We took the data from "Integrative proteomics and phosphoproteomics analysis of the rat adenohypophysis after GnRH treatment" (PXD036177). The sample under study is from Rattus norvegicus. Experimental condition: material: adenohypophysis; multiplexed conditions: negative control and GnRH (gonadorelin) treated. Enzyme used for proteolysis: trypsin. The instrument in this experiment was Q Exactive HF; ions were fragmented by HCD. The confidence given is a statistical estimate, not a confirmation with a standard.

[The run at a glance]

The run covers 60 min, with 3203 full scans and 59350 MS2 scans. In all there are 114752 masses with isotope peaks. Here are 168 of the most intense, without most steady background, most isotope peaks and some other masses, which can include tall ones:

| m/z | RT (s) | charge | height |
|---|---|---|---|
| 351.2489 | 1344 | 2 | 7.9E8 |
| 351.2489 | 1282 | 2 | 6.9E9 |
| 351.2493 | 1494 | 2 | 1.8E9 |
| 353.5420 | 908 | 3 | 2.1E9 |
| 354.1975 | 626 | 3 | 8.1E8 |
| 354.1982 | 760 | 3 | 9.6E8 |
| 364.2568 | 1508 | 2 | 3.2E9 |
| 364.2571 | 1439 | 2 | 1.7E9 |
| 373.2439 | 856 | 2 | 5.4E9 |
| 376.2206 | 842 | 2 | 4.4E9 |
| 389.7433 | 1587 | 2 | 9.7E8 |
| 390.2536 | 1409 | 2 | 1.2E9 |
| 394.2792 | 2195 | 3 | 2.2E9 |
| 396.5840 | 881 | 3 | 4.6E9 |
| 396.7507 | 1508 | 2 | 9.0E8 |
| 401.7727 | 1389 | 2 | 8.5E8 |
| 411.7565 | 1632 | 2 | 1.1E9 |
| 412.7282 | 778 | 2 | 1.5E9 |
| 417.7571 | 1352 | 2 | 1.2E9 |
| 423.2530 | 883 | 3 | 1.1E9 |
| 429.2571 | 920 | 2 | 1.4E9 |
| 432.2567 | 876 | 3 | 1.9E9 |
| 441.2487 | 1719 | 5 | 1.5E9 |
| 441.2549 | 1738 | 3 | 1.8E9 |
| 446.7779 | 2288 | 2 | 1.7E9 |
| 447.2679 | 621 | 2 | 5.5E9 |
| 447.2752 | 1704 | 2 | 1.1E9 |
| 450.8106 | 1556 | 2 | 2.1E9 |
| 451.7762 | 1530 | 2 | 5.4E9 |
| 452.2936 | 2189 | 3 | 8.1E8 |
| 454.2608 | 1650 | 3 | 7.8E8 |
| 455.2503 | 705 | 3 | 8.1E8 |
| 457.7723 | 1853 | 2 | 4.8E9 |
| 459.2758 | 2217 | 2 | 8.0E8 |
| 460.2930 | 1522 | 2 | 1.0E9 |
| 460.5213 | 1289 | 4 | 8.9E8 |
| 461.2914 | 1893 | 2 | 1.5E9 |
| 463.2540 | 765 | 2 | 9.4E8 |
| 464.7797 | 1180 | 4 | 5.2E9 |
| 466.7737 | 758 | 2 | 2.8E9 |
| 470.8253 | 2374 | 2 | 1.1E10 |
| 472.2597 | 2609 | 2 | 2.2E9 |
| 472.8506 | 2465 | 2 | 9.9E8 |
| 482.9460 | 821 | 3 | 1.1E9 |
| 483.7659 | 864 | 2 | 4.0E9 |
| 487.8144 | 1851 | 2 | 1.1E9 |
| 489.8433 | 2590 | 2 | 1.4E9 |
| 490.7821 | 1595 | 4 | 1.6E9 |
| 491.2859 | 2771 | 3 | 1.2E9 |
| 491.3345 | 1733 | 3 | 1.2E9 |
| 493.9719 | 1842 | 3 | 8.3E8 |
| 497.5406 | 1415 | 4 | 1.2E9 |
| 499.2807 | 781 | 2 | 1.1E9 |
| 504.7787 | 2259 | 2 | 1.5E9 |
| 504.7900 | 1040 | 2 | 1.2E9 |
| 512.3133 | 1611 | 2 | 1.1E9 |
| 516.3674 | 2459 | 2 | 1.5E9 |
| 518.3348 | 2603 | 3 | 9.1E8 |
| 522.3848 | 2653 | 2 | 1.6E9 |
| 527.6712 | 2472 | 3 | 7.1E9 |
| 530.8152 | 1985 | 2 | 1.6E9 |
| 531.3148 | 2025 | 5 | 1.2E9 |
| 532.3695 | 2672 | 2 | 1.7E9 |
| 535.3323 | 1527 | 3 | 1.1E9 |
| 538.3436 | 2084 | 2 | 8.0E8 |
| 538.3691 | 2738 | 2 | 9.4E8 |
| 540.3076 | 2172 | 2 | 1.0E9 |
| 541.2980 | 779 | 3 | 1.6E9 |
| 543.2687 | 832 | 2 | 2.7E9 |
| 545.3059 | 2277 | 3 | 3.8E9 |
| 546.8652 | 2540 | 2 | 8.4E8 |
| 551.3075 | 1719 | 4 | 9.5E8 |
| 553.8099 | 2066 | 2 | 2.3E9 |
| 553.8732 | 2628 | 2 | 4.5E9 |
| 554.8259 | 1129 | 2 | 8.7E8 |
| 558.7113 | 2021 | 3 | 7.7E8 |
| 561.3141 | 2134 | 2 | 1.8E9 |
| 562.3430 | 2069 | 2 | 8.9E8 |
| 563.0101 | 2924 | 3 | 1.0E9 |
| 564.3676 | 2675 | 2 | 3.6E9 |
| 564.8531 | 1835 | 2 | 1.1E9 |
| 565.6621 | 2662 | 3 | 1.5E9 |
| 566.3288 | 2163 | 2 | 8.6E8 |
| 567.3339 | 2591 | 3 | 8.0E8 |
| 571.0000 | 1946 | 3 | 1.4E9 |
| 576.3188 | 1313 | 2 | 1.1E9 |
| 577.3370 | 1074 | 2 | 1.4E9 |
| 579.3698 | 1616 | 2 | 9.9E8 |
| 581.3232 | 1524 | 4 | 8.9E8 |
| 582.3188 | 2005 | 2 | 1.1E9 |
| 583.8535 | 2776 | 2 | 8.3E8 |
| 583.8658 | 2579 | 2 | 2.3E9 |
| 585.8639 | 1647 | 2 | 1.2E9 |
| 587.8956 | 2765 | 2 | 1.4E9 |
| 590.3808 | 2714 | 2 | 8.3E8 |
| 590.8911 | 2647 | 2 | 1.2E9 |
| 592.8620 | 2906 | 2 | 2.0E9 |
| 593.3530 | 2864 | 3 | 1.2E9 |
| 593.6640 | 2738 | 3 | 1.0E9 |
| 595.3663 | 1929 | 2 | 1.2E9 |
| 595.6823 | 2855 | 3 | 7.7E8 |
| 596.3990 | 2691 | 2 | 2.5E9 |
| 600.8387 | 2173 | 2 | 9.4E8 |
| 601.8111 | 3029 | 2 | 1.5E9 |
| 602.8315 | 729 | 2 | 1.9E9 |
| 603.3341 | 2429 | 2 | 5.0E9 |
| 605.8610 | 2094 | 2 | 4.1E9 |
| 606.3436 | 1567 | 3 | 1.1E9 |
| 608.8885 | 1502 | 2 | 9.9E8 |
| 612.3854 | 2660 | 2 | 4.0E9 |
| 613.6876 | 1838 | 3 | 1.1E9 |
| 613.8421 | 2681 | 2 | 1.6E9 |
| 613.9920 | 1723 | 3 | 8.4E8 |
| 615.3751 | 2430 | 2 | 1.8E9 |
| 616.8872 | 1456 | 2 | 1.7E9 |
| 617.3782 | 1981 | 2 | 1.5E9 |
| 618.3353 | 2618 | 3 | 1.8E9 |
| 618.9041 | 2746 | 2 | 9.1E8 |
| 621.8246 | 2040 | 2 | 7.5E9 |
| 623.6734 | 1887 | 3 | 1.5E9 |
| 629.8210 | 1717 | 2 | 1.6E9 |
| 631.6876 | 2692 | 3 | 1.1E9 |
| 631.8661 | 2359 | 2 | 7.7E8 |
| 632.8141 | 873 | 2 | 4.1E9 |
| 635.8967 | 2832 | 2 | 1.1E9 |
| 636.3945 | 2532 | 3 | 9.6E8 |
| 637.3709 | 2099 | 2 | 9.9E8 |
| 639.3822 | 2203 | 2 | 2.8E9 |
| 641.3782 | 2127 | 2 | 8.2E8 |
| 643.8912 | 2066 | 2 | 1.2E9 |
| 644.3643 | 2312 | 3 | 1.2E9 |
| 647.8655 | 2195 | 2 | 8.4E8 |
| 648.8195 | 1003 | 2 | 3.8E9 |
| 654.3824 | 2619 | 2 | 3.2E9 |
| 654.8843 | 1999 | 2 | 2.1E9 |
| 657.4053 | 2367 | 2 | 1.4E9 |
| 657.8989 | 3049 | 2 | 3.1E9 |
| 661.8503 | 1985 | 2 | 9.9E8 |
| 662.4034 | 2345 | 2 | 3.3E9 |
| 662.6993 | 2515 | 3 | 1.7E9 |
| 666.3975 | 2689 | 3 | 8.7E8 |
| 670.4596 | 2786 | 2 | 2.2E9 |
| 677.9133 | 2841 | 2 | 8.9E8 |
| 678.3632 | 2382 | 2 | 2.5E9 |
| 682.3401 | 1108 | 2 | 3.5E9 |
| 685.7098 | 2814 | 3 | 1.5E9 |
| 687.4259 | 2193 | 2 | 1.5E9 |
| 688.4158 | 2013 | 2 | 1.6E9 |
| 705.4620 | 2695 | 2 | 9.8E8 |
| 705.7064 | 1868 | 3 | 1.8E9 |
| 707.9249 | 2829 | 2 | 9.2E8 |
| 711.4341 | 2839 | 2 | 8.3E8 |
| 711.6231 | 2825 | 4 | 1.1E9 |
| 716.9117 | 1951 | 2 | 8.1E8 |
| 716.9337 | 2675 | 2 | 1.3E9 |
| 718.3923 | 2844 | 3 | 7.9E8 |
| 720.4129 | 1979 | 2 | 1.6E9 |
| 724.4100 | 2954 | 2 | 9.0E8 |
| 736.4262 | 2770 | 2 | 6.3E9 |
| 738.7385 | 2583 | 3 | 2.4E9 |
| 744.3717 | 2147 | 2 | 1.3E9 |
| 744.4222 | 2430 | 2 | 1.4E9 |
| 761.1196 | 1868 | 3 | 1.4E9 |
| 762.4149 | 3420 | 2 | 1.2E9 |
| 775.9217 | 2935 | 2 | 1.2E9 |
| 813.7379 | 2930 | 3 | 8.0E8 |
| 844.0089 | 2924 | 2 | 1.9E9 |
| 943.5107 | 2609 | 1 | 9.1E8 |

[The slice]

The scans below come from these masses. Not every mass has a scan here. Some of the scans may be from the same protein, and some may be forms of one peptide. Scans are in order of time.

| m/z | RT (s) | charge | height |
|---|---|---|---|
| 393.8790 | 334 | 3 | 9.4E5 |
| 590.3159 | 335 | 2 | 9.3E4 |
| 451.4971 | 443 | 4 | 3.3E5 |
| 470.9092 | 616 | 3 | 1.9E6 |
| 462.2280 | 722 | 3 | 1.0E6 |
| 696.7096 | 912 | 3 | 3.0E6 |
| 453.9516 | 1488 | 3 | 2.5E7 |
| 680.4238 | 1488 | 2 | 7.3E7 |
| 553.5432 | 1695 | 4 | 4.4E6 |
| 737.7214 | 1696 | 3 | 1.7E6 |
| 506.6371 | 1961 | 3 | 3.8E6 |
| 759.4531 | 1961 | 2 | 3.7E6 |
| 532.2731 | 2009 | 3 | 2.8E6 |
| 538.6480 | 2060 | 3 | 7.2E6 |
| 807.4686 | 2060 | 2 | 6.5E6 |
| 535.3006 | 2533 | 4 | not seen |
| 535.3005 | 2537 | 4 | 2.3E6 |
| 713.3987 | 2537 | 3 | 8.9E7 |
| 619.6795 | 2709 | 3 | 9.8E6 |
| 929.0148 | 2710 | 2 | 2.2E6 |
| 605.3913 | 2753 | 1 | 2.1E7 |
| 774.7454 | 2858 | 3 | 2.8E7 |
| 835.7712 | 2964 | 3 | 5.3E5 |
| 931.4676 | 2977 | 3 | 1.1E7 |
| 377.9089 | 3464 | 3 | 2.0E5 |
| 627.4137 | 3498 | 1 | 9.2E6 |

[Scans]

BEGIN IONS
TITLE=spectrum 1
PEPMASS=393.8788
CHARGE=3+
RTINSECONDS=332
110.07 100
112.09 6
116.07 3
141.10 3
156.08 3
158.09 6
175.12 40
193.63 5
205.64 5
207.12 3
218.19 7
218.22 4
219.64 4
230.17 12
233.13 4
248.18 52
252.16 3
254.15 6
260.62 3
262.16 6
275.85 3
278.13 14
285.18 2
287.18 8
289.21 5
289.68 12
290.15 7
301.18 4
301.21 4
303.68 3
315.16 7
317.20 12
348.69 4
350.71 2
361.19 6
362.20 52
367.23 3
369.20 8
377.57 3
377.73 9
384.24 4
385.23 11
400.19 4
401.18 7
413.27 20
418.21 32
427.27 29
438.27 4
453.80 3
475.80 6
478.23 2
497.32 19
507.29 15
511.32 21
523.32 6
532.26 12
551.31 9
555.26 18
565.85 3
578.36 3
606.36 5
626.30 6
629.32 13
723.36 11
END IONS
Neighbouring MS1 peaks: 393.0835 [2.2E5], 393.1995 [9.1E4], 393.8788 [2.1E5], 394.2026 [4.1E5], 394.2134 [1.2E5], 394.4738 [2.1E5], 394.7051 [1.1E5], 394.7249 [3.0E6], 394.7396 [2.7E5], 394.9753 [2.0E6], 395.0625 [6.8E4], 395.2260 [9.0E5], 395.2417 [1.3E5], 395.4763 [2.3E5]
Annotation: 175.12 (y1), 369.20 (y3), 532.26 (y4), 629.32 (y5), 315.16 (y5 2+), 317.20 (b1), 551.31 (b3), 158.09 (y1-NH3), 289.21 (a1), 523.32 (a3), 110.07 (immonium H), 112.09 (immonium R-NH3), 230.17 (intact tag)
ID: [+229.1629]-SPHPYGHR, probability 0.95

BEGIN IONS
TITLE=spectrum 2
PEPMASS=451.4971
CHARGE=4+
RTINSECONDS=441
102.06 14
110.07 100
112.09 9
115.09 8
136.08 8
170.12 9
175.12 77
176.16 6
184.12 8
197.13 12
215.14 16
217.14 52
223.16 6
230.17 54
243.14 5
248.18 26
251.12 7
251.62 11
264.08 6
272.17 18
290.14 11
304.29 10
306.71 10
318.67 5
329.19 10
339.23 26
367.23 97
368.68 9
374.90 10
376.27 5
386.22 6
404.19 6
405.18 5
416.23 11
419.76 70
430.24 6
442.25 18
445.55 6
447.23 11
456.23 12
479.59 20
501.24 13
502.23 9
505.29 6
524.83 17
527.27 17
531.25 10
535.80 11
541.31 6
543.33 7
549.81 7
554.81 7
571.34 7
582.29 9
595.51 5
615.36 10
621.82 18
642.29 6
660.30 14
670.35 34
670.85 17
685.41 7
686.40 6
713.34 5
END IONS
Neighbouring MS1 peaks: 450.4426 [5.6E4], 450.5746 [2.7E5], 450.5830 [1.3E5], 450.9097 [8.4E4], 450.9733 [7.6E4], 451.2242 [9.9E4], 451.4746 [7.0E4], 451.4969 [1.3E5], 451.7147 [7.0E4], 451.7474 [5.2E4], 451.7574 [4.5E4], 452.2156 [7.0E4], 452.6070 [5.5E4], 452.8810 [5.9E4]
Annotation: 175.12 (y1), 456.23 (y4), 527.27 (y5), 713.34 (y7), 535.80 (y8 2+), 621.82 (y10 2+), 670.35 (y11 2+), 447.23 (y11 3+), 479.59 (y12 3+), 367.23 (b1), 184.12 (b1 2+), 543.33 (b3-H2O), 339.23 (a1), 615.36 (internal-K[+229.1629]GEA), 102.06 (immonium E), 110.07 (immonium H), 112.09 (immonium R-NH3), 230.17 (intact tag)
ID: [+229.1629]-HPPGDK[+229.1629]GEAGSHR, probability 0.85; alternatively anything else, probability 0.15

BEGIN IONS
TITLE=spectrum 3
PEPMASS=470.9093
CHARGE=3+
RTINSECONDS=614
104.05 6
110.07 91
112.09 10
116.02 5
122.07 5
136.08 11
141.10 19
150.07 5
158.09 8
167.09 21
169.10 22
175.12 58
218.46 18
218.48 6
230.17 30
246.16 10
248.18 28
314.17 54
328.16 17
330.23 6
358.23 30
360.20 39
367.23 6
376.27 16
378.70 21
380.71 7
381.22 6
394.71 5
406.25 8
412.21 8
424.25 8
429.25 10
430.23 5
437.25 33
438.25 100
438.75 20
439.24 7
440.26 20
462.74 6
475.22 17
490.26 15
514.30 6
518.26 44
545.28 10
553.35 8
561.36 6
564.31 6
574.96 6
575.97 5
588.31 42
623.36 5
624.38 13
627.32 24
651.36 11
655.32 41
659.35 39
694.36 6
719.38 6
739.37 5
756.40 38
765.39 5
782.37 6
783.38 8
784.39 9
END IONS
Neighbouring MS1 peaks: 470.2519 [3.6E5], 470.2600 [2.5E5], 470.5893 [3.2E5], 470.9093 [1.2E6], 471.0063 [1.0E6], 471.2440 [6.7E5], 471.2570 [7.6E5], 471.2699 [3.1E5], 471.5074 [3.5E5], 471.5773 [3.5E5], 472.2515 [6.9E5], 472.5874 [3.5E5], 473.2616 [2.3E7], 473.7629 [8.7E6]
Annotation: 175.12 (y1), 360.20 (y3), 475.22 (y4), 588.31 (y5), 659.35 (y6), 756.40 (y7), 378.70 (y7 2+), 358.23 (b1), 518.26 (b2), 655.32 (b3), 328.16 (b3 2+), 412.21 (b5 2+), 158.09 (y1-NH3), 739.37 (y7-NH3), 330.23 (a1), 490.26 (a2), 627.32 (a3), 141.10 (internal-PA-CO), 169.10 (internal-PA), 110.07 (immonium H), 112.09 (immonium R-NH3), 230.17 (intact tag)
ID: [+229.1629]-QC[+57.0215]HPALDGQR, probability 0.99
Another precursor seems to contribute: [+229.1629]-HFHHALPPAR (3+), giving 246.16 (y2), 440.26 (y4), 514.30 (b2), 553.35 (y5), 624.38 (y6), 651.36 (b3)

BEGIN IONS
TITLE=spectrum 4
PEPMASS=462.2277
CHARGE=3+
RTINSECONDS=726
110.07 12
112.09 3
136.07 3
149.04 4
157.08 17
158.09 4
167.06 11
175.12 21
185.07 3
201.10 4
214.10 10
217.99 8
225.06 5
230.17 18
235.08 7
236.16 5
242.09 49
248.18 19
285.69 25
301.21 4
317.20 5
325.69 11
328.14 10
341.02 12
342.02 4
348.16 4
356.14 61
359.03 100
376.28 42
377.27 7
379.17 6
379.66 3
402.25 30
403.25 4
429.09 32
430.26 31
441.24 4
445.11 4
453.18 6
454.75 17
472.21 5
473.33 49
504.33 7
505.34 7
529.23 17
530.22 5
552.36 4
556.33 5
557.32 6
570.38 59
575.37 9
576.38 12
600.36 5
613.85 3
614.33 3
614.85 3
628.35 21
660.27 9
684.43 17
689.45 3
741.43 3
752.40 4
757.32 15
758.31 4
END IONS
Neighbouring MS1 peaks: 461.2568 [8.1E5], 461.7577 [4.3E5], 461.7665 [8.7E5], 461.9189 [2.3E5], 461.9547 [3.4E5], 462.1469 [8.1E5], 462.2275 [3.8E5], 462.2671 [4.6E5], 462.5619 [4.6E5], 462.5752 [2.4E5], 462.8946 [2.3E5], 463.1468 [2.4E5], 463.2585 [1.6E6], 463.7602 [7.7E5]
Annotation: 175.12 (y1), 472.21 (y3), 529.23 (y4), 660.27 (y5), 757.32 (y6), 379.17 (y6 2+), 301.21 (b1), 402.25 (b2), 628.35 (b4), 158.09 (y1-NH3), 600.36 (a4), 110.07 (immonium H), 112.09 (immonium R-NH3), 230.17 (intact tag)
ID: [+229.1629]-ATPEPMGHC[+57.0215]R, probability 0.99

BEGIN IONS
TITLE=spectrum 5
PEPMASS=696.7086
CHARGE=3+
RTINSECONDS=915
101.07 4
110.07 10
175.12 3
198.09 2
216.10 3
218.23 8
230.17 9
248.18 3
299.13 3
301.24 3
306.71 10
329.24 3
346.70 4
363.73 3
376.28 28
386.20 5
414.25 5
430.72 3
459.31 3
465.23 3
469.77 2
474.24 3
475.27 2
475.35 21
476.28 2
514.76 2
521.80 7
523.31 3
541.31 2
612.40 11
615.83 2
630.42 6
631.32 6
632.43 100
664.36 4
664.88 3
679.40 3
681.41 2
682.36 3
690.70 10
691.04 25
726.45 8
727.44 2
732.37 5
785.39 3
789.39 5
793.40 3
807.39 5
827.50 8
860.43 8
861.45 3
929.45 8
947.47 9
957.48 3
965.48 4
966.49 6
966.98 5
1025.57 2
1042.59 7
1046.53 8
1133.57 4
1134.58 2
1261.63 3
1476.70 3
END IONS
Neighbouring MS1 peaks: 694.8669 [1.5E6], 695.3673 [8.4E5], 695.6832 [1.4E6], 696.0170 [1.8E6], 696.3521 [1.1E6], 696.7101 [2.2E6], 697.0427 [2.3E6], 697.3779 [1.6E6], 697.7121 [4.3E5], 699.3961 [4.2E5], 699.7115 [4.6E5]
Annotation: 376.28 (y1), 475.35 (y2), 612.40 (y3), 306.71 (y3 2+), 726.45 (y4), 363.73 (y4 2+), 827.50 (y5), 414.25 (y5 2+), 1042.59 (y7), 521.80 (y7 2+), 631.32 (b4), 732.37 (b5), 789.39 (b6), 860.43 (b7), 947.47 (b8), 1046.53 (b9), 1133.57 (b10), 1261.63 (b11), 807.39 (b14 2+), 469.77 (y6-NH3 2+), 1025.57 (y7-NH3), 929.45 (b8-H2O), 691.04 (parent-NH3 3+), 198.09 (internal-NT-H2O), 216.10 (internal-NT), 101.07 (immonium Q), 110.07 (immonium H), 230.17 (intact tag)
ID: [+229.1629]-GNTETGASVSQTNHVK[+229.1629], probability 0.99

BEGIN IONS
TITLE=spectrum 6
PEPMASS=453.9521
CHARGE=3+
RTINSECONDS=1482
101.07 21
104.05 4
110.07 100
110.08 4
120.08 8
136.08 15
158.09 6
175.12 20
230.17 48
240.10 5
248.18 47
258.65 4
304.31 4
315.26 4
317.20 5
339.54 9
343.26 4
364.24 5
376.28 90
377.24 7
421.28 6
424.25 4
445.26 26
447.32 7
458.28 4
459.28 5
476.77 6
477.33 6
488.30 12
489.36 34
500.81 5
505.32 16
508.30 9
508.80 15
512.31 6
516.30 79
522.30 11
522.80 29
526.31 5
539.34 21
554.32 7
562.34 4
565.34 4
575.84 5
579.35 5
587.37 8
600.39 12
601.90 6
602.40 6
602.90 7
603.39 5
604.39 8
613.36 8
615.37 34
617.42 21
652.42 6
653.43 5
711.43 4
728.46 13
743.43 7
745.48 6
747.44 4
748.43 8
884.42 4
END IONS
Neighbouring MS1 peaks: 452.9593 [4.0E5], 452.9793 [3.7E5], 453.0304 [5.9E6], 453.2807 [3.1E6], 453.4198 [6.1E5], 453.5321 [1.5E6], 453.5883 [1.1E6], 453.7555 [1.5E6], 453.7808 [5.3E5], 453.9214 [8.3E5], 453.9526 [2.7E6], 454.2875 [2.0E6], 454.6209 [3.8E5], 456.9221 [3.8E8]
Annotation: 376.28 (y1), 489.36 (y2), 617.42 (y3), 745.48 (y4), 317.20 (b1), 445.26 (b2), 516.30 (b3), 615.37 (b4), 743.43 (b5), 600.39 (y3-NH3), 728.46 (y4-NH3), 488.30 (a3), 587.37 (a4), 101.07 (immonium Q), 230.17 (intact tag)
ID: [+229.1629]-SQAVQQLK[+229.1629], probability 0.99

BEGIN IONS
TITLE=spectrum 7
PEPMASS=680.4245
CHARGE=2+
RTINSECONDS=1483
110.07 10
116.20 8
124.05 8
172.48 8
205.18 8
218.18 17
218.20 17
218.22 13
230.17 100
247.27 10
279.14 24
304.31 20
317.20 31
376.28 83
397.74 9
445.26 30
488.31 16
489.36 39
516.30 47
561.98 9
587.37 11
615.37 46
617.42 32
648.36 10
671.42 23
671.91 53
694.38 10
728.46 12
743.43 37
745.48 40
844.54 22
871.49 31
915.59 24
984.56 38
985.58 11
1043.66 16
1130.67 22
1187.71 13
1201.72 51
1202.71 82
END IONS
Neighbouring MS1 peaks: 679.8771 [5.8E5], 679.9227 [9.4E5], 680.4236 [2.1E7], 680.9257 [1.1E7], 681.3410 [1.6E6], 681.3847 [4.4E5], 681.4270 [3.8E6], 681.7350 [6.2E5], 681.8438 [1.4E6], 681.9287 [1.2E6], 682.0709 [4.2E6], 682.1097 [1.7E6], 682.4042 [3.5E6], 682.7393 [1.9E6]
The same neutral mass as scan 6, in a different charge state and at about the same time. The peaks in common include that scan's b2, b3, b4, b5, y1, y2, y3 and y4.
Annotation: 376.28 (y1), 489.36 (y2), 617.42 (y3), 745.48 (y4), 844.54 (y5), 915.59 (y6), 1043.66 (y7), 317.20 (b1), 445.26 (b2), 516.30 (b3), 615.37 (b4), 743.43 (b5), 871.49 (b6), 984.56 (b7), 728.46 (y4-NH3), 488.31 (a3), 587.37 (a4), 671.42 (parent-H2O 2+), 671.91 (parent-NH3 2+), 230.17 (intact tag)
ID: [+229.1629]-SQAVQQLK[+229.1629], probability 0.99

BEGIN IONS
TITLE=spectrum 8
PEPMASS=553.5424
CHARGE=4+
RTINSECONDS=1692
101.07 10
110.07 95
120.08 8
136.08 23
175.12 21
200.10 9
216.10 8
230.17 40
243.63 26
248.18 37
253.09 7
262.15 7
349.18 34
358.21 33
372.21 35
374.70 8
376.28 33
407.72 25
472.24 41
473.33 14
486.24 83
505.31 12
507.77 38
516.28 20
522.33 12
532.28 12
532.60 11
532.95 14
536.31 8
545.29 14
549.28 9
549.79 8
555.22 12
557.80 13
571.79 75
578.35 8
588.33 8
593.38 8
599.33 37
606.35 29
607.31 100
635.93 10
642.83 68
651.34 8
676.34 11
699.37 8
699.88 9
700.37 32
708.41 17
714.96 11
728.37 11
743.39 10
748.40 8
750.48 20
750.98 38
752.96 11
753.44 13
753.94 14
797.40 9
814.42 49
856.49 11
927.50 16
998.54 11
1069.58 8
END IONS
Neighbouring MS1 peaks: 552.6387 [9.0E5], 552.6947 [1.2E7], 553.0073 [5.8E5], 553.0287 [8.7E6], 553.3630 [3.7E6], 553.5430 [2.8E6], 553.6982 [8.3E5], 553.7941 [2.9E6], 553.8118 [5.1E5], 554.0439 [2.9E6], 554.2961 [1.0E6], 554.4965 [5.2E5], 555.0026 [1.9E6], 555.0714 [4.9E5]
Annotation: 175.12 (y1), 262.15 (y2), 349.18 (y3), 486.24 (y4), 243.63 (y4 2+), 599.33 (y5), 700.37 (y6), 814.42 (y7), 927.50 (y8), 998.54 (y9), 1069.58 (y10), 606.35 (b3), 372.21 (b4 2+), 407.72 (b5 2+), 472.24 (b6 2+), 507.77 (b7 2+), 571.79 (b8 2+), 607.31 (b9 2+), 642.83 (b10 2+), 699.37 (b11 2+), 588.33 (b3-H2O), 578.35 (a3), 200.10 (internal-AQ), 216.10 (internal-NT), 101.07 (immonium Q), 110.07 (immonium H), 120.08 (immonium F), 230.17 (intact tag)
ID: [+229.1629]-FQTHAEAQAAINTLHSSR, probability 0.99

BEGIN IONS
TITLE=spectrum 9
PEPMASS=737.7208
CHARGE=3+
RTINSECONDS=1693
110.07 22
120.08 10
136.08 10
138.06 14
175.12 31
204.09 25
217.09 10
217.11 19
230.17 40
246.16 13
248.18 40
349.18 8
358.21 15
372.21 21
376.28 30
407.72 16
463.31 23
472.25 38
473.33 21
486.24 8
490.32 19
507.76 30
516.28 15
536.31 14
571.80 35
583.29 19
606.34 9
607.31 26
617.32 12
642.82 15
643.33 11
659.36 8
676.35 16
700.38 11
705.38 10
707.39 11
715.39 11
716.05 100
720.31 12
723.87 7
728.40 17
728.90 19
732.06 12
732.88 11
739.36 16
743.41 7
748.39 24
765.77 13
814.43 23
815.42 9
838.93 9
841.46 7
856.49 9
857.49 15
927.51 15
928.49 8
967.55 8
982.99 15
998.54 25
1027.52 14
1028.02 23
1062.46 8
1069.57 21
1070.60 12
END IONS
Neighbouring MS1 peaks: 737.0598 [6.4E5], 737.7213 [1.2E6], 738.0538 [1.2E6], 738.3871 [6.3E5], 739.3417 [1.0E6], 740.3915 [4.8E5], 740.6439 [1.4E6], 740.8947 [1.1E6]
Same neutral mass as scan 8, in a different charge state and at about the same time. Shared peaks include that scan's b10 2+, y1, y3, y4, y6, y8, y9 and y10.
Annotation: 175.12 (y1), 349.18 (y3), 486.24 (y4), 700.38 (y6), 927.51 (y8), 998.54 (y9), 1069.57 (y10), 606.34 (b3), 743.41 (b4), 372.21 (b4 2+), 814.43 (b5), 407.72 (b5 2+), 472.25 (b6 2+), 507.76 (b7 2+), 571.80 (b8 2+), 607.31 (b9 2+), 642.82 (b10 2+), 110.07 (immonium H), 120.08 (immonium F), 230.17 (intact tag)
ID: [+229.1629]-FQTHAEAQAAINTLHSSR, probability 0.99

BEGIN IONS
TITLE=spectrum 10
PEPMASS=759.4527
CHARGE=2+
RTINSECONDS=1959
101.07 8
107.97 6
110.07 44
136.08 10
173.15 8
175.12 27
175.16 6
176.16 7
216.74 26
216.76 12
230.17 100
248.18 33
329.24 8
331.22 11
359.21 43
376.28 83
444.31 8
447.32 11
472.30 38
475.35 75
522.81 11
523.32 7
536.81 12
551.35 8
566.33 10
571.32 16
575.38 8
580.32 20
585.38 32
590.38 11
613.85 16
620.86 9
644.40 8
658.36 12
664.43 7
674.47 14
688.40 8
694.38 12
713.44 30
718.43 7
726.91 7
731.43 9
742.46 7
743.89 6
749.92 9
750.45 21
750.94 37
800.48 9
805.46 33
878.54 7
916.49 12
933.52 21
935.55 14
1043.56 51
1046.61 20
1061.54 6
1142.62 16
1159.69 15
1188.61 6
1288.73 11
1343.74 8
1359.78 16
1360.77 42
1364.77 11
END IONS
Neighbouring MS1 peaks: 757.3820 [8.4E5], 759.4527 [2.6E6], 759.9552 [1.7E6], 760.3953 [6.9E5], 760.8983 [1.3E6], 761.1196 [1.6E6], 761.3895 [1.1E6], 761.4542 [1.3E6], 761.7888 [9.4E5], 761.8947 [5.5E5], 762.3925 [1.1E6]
Annotation: 376.28 (y1), 475.35 (y2), 590.38 (y3), 718.43 (y4), 805.46 (y5), 933.52 (y6), 1046.61 (y7), 1159.69 (y8), 359.21 (b1), 472.30 (b2), 585.38 (b3), 713.44 (b4), 800.48 (b5), 1043.56 (b7), 1142.62 (b8), 916.49 (y6-NH3), 331.22 (a1), 444.31 (a2), 750.45 (parent-H2O 2+), 750.94 (parent-NH3 2+), 101.07 (immonium Q), 230.17 (intact tag)
ID: [+229.1629]-ELLQSQDVK[+229.1629], probability 0.99

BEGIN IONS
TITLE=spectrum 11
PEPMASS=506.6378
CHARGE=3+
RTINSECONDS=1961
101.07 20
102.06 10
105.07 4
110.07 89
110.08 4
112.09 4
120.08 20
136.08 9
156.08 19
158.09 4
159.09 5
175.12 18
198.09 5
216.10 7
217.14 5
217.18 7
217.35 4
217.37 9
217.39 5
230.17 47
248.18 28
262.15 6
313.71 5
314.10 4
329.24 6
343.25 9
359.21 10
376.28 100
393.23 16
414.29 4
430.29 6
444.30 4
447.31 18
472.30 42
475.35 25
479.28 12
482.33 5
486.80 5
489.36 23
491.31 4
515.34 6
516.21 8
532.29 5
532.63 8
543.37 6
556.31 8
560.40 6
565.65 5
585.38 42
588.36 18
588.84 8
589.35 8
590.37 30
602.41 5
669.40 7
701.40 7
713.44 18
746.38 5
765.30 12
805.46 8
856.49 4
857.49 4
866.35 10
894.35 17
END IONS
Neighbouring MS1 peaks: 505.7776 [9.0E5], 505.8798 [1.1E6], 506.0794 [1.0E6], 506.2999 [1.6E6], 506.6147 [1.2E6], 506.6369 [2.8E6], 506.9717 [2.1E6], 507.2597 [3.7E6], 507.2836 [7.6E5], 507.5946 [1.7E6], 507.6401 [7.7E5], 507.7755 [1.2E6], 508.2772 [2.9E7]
Same neutral mass as scan 10, at another charge and at about the same time. Shared peaks include scan 10's b1, b2, b3, b4, y1, y2, y3 and y5.
Annotation: 376.28 (y1), 475.35 (y2), 590.37 (y3), 805.46 (y5), 359.21 (b1), 472.30 (b2), 585.38 (b3), 713.44 (b4), 701.40 (y4-NH3), 444.30 (a2), 101.07 (immonium Q), 102.06 (immonium E), 230.17 (intact tag)
ID: [+229.1629]-ELLQSQDVK[+229.1629], probability 0.99

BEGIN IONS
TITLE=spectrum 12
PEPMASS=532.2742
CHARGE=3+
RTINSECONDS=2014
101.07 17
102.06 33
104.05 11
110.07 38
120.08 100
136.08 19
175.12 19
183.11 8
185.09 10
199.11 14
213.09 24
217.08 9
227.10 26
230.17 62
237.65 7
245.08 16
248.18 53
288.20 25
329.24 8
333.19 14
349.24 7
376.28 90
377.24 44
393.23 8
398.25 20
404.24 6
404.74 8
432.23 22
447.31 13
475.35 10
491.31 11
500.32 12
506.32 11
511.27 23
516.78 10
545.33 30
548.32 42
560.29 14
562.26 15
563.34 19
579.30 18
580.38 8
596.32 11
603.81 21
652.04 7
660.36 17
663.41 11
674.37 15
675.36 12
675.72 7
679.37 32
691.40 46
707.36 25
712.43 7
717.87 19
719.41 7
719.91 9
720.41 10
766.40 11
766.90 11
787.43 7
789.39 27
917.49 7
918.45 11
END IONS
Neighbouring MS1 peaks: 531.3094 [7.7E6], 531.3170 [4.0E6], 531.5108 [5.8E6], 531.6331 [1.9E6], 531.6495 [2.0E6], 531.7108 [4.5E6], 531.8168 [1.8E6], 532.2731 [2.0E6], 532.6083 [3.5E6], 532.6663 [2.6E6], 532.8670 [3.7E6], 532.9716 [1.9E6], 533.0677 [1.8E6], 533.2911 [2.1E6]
Annotation: 175.12 (y1), 333.19 (y3), 562.26 (y5), 789.39 (y7), 432.23 (b2), 579.30 (b3), 707.36 (b4), 679.37 (a4), 101.07 (immonium Q), 120.08 (immonium F), 230.17 (intact tag)
ID: [+229.1629]-SDFQVNLNN[+0.9840]ASR, probability 0.50; alternatively [+229.1629]-SDFQVNLN[+0.9840]NASR, probability 0.10; alternatively [+229.1629]-SDFQVN[+0.9840]LNNASR, probability 0.05; alternatively anything else, probability 0.35
Localization is not certain.

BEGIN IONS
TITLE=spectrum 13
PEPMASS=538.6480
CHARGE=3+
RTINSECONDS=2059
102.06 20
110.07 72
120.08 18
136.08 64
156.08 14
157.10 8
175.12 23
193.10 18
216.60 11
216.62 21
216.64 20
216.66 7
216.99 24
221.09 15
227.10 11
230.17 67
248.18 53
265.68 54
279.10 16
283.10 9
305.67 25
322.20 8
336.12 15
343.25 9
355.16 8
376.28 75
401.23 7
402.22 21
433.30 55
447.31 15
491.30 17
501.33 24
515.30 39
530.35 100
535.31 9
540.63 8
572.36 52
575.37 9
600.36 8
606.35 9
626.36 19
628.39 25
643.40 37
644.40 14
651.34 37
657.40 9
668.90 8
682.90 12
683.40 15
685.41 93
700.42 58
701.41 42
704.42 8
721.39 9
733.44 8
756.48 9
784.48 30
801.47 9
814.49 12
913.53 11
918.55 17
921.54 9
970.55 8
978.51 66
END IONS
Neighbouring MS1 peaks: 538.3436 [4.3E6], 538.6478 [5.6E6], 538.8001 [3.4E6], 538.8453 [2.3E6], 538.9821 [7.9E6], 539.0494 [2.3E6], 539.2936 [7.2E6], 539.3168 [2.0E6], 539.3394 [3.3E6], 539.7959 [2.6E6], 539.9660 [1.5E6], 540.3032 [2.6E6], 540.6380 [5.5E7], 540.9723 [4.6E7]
Annotation: 376.28 (y1), 433.30 (y2), 530.35 (y3), 265.68 (y3 2+), 644.40 (y4), 701.41 (y5), 402.22 (b2), 515.30 (b3), 628.39 (b4), 685.41 (b5), 784.48 (b6), 913.53 (b7), 970.55 (b8), 102.06 (immonium E), 230.17 (intact tag)
ID: [+229.1629]-GDIIGVEGNPGK[+229.1629], probability 0.99

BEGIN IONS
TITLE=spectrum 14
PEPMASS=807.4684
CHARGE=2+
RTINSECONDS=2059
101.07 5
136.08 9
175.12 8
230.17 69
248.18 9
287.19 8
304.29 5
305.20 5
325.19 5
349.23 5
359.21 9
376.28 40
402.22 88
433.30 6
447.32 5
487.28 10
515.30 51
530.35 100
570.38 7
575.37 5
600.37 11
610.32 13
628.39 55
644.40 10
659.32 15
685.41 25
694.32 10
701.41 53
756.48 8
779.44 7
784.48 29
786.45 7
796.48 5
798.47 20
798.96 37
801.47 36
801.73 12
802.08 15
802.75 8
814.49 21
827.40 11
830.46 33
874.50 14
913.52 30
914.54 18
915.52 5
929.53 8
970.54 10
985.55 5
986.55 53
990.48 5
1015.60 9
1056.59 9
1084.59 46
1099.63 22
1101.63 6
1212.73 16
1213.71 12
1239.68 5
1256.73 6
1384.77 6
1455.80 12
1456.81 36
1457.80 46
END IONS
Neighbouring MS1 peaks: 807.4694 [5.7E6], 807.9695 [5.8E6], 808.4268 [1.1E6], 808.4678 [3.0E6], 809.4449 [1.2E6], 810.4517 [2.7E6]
Same neutral mass as scan 13, at another charge and at about the same time. The peaks in common include that scan's b6, b7, b8, y1, y2, y3, y4 and y5.
Annotation: 376.28 (y1), 433.30 (y2), 530.35 (y3), 644.40 (y4), 701.41 (y5), 830.46 (y6), 929.53 (y7), 986.55 (y8), 1099.63 (y9), 1212.73 (y10), 287.19 (b1), 402.22 (b2), 515.30 (b3), 628.39 (b4), 685.41 (b5), 784.48 (b6), 913.52 (b7), 970.54 (b8), 1084.59 (b9), 756.48 (a6), 1056.59 (a9), 798.47 (parent-H2O 2+), 798.96 (parent-NH3 2+), 230.17 (intact tag)
ID: [+229.1629]-GDIIGVEGNPGK[+229.1629], probability 0.99

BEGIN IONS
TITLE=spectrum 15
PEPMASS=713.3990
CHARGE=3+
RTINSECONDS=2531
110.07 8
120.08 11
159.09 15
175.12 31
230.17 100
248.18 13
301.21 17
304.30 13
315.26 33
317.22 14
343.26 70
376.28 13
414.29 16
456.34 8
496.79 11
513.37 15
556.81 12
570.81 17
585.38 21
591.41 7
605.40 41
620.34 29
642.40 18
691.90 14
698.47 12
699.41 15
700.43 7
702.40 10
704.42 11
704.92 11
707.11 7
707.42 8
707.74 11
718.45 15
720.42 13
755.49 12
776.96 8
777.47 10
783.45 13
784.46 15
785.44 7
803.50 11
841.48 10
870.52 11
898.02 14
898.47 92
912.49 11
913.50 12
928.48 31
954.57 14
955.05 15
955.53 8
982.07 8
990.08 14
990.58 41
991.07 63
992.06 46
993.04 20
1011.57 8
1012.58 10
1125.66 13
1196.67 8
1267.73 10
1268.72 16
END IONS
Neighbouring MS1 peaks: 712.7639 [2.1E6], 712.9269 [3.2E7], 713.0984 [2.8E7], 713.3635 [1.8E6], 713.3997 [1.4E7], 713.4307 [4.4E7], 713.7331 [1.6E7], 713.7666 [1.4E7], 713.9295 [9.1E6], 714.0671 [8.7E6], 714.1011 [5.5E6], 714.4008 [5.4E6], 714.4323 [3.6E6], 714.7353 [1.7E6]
Annotation: 376.28 (y1), 317.22 (y3 2+), 496.79 (y6 2+), 898.47 (y13 2+), 343.26 (b1), 870.52 (b6), 315.26 (a1), 707.74 (parent-NH3 3+), 120.08 (immonium F), 230.17 (intact tag)
ID: [+229.1629]-LPETSLFETEETRK[+229.1629], probability 0.90
Another precursor seems to contribute: [+229.1629]-LLELGPK[+229.1629]PEVAQQTR (3+), giving 175.12 (y1), 456.34 (b2), 585.38 (b3), 698.47 (b4), 755.49 (b5), 928.48 (y8)

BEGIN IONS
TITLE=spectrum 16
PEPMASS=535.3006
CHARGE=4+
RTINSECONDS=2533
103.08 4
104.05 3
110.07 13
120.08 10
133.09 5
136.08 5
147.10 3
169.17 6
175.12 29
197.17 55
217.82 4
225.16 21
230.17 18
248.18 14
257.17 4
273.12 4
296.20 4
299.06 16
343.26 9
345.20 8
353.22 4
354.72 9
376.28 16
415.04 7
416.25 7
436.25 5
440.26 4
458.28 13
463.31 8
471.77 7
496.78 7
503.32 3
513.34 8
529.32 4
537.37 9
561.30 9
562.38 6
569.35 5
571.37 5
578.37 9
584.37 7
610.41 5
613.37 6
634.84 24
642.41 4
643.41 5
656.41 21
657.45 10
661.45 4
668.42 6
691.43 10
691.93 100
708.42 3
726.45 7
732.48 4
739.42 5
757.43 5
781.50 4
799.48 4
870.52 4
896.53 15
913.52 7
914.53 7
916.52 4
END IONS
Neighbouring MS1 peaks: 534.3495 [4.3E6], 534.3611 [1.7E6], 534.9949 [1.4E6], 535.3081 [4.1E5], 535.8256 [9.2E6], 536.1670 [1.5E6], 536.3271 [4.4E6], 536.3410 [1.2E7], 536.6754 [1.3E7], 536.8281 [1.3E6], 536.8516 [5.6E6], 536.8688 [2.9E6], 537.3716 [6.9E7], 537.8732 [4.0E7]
Same neutral mass as scan 15, in a different charge state and at about the same time. Shared peaks include scan 15's b1, b6, y1 and y6 2+.
Annotation: 376.28 (y1), 496.78 (y6 2+), 561.30 (y7 2+), 634.84 (y8 2+), 343.26 (b1), 569.35 (b3), 757.43 (b5), 870.52 (b6), 739.42 (b5-H2O), 120.08 (immonium F), 230.17 (intact tag)
ID: [+229.1629]-LPETSLFETEETRK[+229.1629], probability 0.90

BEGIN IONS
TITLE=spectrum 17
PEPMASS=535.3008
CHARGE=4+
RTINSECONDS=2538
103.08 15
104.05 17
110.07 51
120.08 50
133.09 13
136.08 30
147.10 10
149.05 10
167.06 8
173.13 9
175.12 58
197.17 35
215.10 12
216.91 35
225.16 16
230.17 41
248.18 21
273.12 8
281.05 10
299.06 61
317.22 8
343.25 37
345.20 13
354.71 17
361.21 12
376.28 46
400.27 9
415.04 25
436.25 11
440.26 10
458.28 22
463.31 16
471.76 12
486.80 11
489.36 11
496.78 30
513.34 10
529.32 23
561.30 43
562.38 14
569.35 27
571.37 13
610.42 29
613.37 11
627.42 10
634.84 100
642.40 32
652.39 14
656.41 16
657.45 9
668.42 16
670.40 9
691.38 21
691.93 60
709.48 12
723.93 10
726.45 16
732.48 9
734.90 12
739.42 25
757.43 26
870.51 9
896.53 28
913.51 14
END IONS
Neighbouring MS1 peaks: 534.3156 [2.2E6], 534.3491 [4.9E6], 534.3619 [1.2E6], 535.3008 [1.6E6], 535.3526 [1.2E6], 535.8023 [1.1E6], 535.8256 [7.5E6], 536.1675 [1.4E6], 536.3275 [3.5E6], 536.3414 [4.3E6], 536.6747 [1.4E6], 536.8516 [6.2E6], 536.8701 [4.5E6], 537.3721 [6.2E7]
Same precursor as scan 16 and at about the same time. The peaks in common include that scan's b1, b3, b5, b6, y1, y6 2+, y7 2+ and y8 2+.
Annotation: 376.28 (y1), 317.22 (y3 2+), 496.78 (y6 2+), 561.30 (y7 2+), 634.84 (y8 2+), 691.38 (y9 2+), 734.90 (y10 2+), 343.25 (b1), 569.35 (b3), 670.40 (b4), 757.43 (b5), 870.51 (b6), 652.39 (b4-H2O), 739.42 (b5-H2O), 642.40 (a4), 120.08 (immonium F), 230.17 (intact tag)
ID: [+229.1629]-LPETSLFETEETRK[+229.1629], probability 0.99

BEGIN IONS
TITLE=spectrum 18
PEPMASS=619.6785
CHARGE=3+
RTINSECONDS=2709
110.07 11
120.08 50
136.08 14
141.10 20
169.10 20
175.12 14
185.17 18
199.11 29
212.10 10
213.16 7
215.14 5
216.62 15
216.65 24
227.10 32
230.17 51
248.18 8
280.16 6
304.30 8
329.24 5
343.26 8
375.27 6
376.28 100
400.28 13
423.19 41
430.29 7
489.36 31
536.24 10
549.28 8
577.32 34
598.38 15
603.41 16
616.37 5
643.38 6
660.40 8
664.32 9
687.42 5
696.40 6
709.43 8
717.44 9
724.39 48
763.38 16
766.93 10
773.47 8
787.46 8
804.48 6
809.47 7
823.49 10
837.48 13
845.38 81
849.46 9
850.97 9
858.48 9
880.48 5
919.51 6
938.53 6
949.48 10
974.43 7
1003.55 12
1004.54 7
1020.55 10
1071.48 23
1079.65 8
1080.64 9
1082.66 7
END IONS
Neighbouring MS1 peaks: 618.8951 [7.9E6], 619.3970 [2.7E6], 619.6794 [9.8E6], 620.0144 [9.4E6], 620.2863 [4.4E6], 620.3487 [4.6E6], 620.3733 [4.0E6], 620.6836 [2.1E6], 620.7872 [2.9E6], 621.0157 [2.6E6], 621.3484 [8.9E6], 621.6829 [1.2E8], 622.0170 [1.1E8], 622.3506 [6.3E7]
Annotation: 376.28 (y1), 489.36 (y2), 603.41 (y3), 717.44 (y4), 804.48 (y5), 919.51 (y6), 1020.55 (y7), 329.24 (b1), 430.29 (b2), 577.32 (b3), 724.39 (b4), 837.48 (b5), 938.53 (b6), 787.46 (y5-NH3), 660.40 (b4-CH4SO), 773.47 (b5-CH4SO), 696.40 (a4), 120.08 (immonium F), 230.17 (intact tag)
ID: [+229.1629]-VTM[+15.9949]FLTDSNNIK[+229.1629], probability 0.99

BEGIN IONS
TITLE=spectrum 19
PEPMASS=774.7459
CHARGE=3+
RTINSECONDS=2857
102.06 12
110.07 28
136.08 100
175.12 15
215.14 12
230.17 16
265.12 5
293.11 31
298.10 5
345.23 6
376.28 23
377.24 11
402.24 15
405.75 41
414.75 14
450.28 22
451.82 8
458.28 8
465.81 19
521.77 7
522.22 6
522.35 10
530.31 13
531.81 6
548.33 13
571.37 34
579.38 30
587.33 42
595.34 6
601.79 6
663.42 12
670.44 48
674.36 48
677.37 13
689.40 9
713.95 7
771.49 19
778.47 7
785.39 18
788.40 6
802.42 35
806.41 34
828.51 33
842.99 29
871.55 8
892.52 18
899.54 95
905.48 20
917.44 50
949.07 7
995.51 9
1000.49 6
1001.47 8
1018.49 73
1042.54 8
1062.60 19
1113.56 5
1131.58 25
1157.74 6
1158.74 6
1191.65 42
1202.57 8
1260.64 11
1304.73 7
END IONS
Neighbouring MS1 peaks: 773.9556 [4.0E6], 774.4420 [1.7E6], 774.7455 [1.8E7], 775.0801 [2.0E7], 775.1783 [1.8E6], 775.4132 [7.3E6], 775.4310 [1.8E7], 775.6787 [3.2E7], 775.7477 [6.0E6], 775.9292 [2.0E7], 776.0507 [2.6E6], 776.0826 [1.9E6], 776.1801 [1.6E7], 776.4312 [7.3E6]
Annotation: 175.12 (y1), 345.23 (y3), 402.24 (y4), 530.31 (y6), 587.33 (y7), 674.36 (y8), 802.42 (y9), 917.44 (y10), 1018.49 (y11), 1131.58 (y12), 458.28 (b2), 571.37 (b3), 670.44 (b4), 771.49 (b5), 828.51 (b6), 899.54 (b7), 1062.60 (b8), 1191.65 (b9), 1304.73 (b10), 785.39 (y9-NH3), 1000.49 (y11-H2O), 1001.47 (y11-NH3), 1113.56 (y12-H2O), 871.55 (a7), 215.14 (internal-IT), 265.12 (internal-YE-CO), 293.11 (internal-YE), 102.06 (immonium E), 136.08 (immonium Y), 230.17 (intact tag)
ID: [+229.1629]-DLLVTGAYEITDQSGGAGGLR, probability 0.99
Another precursor seems to contribute: [+229.1629]-K[+229.1629]FPVLNPATEEVIC[+57.0215]HVEEGDK[+229.1629] (4+), giving 376.28 (y1), 548.33 (y3), 677.37 (y4), 806.41 (y5), 905.48 (y6), 1042.54 (y7), 1157.74 (b6), 1202.57 (y8)

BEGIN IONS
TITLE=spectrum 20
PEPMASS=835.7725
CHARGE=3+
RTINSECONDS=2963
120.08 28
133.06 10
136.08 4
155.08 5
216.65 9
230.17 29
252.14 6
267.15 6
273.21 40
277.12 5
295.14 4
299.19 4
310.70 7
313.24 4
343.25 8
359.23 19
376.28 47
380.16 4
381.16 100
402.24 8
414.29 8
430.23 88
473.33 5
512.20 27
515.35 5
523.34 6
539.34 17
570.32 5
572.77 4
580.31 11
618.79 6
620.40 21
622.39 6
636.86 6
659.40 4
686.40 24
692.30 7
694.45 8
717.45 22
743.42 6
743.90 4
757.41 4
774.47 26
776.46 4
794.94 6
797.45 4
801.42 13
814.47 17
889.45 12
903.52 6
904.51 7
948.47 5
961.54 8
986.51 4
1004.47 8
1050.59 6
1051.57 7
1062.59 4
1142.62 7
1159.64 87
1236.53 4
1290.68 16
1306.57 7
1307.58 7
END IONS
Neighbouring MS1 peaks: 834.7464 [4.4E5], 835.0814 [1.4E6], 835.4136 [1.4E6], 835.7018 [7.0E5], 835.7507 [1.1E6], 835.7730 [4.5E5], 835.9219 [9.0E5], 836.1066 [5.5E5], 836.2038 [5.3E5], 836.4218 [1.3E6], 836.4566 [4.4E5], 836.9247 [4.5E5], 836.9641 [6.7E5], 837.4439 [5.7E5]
Annotation: 376.28 (y1), 757.41 (y4), 743.42 (b4), 580.31 (b8 2+), 636.86 (b9 2+), 743.90 (b11 2+), 801.42 (b12 2+), 120.08 (immonium F), 136.08 (immonium Y), 230.17 (intact tag)
ID: [+229.1629]-RLEDLSESIVN[+0.9840]DFAYM[+15.9949]K[+229.1629], probability 0.55; alternatively anything else, probability 0.45

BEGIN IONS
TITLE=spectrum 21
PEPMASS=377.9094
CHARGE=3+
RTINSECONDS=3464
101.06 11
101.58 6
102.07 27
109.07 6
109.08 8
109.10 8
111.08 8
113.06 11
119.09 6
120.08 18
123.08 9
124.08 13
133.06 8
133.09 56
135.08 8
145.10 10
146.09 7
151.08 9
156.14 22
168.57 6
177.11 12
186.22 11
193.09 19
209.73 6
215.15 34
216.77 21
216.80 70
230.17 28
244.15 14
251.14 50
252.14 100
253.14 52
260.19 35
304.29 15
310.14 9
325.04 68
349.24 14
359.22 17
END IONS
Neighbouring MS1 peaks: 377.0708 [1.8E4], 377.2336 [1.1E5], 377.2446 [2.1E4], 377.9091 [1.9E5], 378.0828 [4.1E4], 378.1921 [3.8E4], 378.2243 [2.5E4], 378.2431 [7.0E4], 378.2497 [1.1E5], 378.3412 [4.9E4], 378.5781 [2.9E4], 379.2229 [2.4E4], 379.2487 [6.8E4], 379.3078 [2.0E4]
Annotation: 230.17 (intact tag)
ID: [+229.1629]-LLQLYPR, probability 0.30; alternatively anything else, probability 0.70

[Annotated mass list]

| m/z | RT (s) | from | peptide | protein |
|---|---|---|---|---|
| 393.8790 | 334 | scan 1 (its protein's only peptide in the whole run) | [+229.1629]-SPHPYGHR | Abhd2 (rests on one peptide) |
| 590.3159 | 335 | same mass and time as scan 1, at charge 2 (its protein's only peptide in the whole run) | [+229.1629]-SPHPYGHR | Abhd2 (rests on one peptide) |
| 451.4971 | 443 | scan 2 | [+229.1629]-HPPGDK[+229.1629]GEAGSHR | Ctif |
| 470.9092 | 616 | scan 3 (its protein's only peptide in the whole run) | [+229.1629]-QC[+57.0215]HPALDGQR | Igfbp4 (rests on one peptide) |
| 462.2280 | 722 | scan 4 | [+229.1629]-ATPEPMGHC[+57.0215]R | Cul9 |
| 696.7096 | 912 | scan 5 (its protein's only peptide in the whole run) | [+229.1629]-GNTETGASVSQTNHVK[+229.1629] | Cdk13 (rests on one peptide) |
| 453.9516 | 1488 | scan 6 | [+229.1629]-SQAVQQLK[+229.1629] | Kars1 |
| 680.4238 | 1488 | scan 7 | [+229.1629]-SQAVQQLK[+229.1629] | Kars1 |
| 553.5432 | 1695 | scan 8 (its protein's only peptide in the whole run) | [+229.1629]-FQTHAEAQAAINTLHSSR | Celf3 (rests on one peptide) |
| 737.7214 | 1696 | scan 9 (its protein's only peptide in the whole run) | [+229.1629]-FQTHAEAQAAINTLHSSR | Celf3 (rests on one peptide) |
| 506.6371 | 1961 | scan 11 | [+229.1629]-ELLQSQDVK[+229.1629] | Ctif |
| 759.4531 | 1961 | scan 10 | [+229.1629]-ELLQSQDVK[+229.1629] | Ctif |
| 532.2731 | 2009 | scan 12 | [+229.1629]-SDFQVNLNN[+0.9840]ASR (uncertain) | Ctnnd1, if the peptide is right |
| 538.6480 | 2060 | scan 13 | [+229.1629]-GDIIGVEGNPGK[+229.1629] | Kars1 |
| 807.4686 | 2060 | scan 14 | [+229.1629]-GDIIGVEGNPGK[+229.1629] | Kars1 |
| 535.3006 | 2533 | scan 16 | [+229.1629]-LPETSLFETEETRK[+229.1629] | Kars1 |
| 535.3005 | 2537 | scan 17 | [+229.1629]-LPETSLFETEETRK[+229.1629] | Kars1 |
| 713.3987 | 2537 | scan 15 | [+229.1629]-LPETSLFETEETRK[+229.1629] | Kars1 |
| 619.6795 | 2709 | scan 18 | [+229.1629]-VTM[+15.9949]FLTDSNNIK[+229.1629] | Kars1 |
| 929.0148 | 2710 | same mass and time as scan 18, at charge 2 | [+229.1629]-VTM[+15.9949]FLTDSNNIK[+229.1629] | Kars1 |
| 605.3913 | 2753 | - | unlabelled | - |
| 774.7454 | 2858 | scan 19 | [+229.1629]-DLLVTGAYEITDQSGGAGGLR | Tmed10 |
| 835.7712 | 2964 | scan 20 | [+229.1629]-RLEDLSESIVN[+0.9840]DFAYM[+15.9949]K[+229.1629] (uncertain) | Tmed10, if the peptide is right |
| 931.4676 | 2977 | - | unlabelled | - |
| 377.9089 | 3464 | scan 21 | [+229.1629]-LLQLYPR (only a guess) | Cul9, if the peptide is right |
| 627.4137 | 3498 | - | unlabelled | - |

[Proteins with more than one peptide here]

- Scans 2, 10 and 11: 2 peptides of Cap binding complex dependent translation initiation factor (Ctif, D3ZD47). These scans cover residues 257-269 and 534-542 of its 623 residues.
- Scans 6, 7, 13, 14, 15, 16, 17 and 18: 4 peptides of Lysine--tRNA ligase (Kars1, Q5XIM7). These scans cover residues 110-117, 208-219, 437-450 and 583-594 of its 626 residues.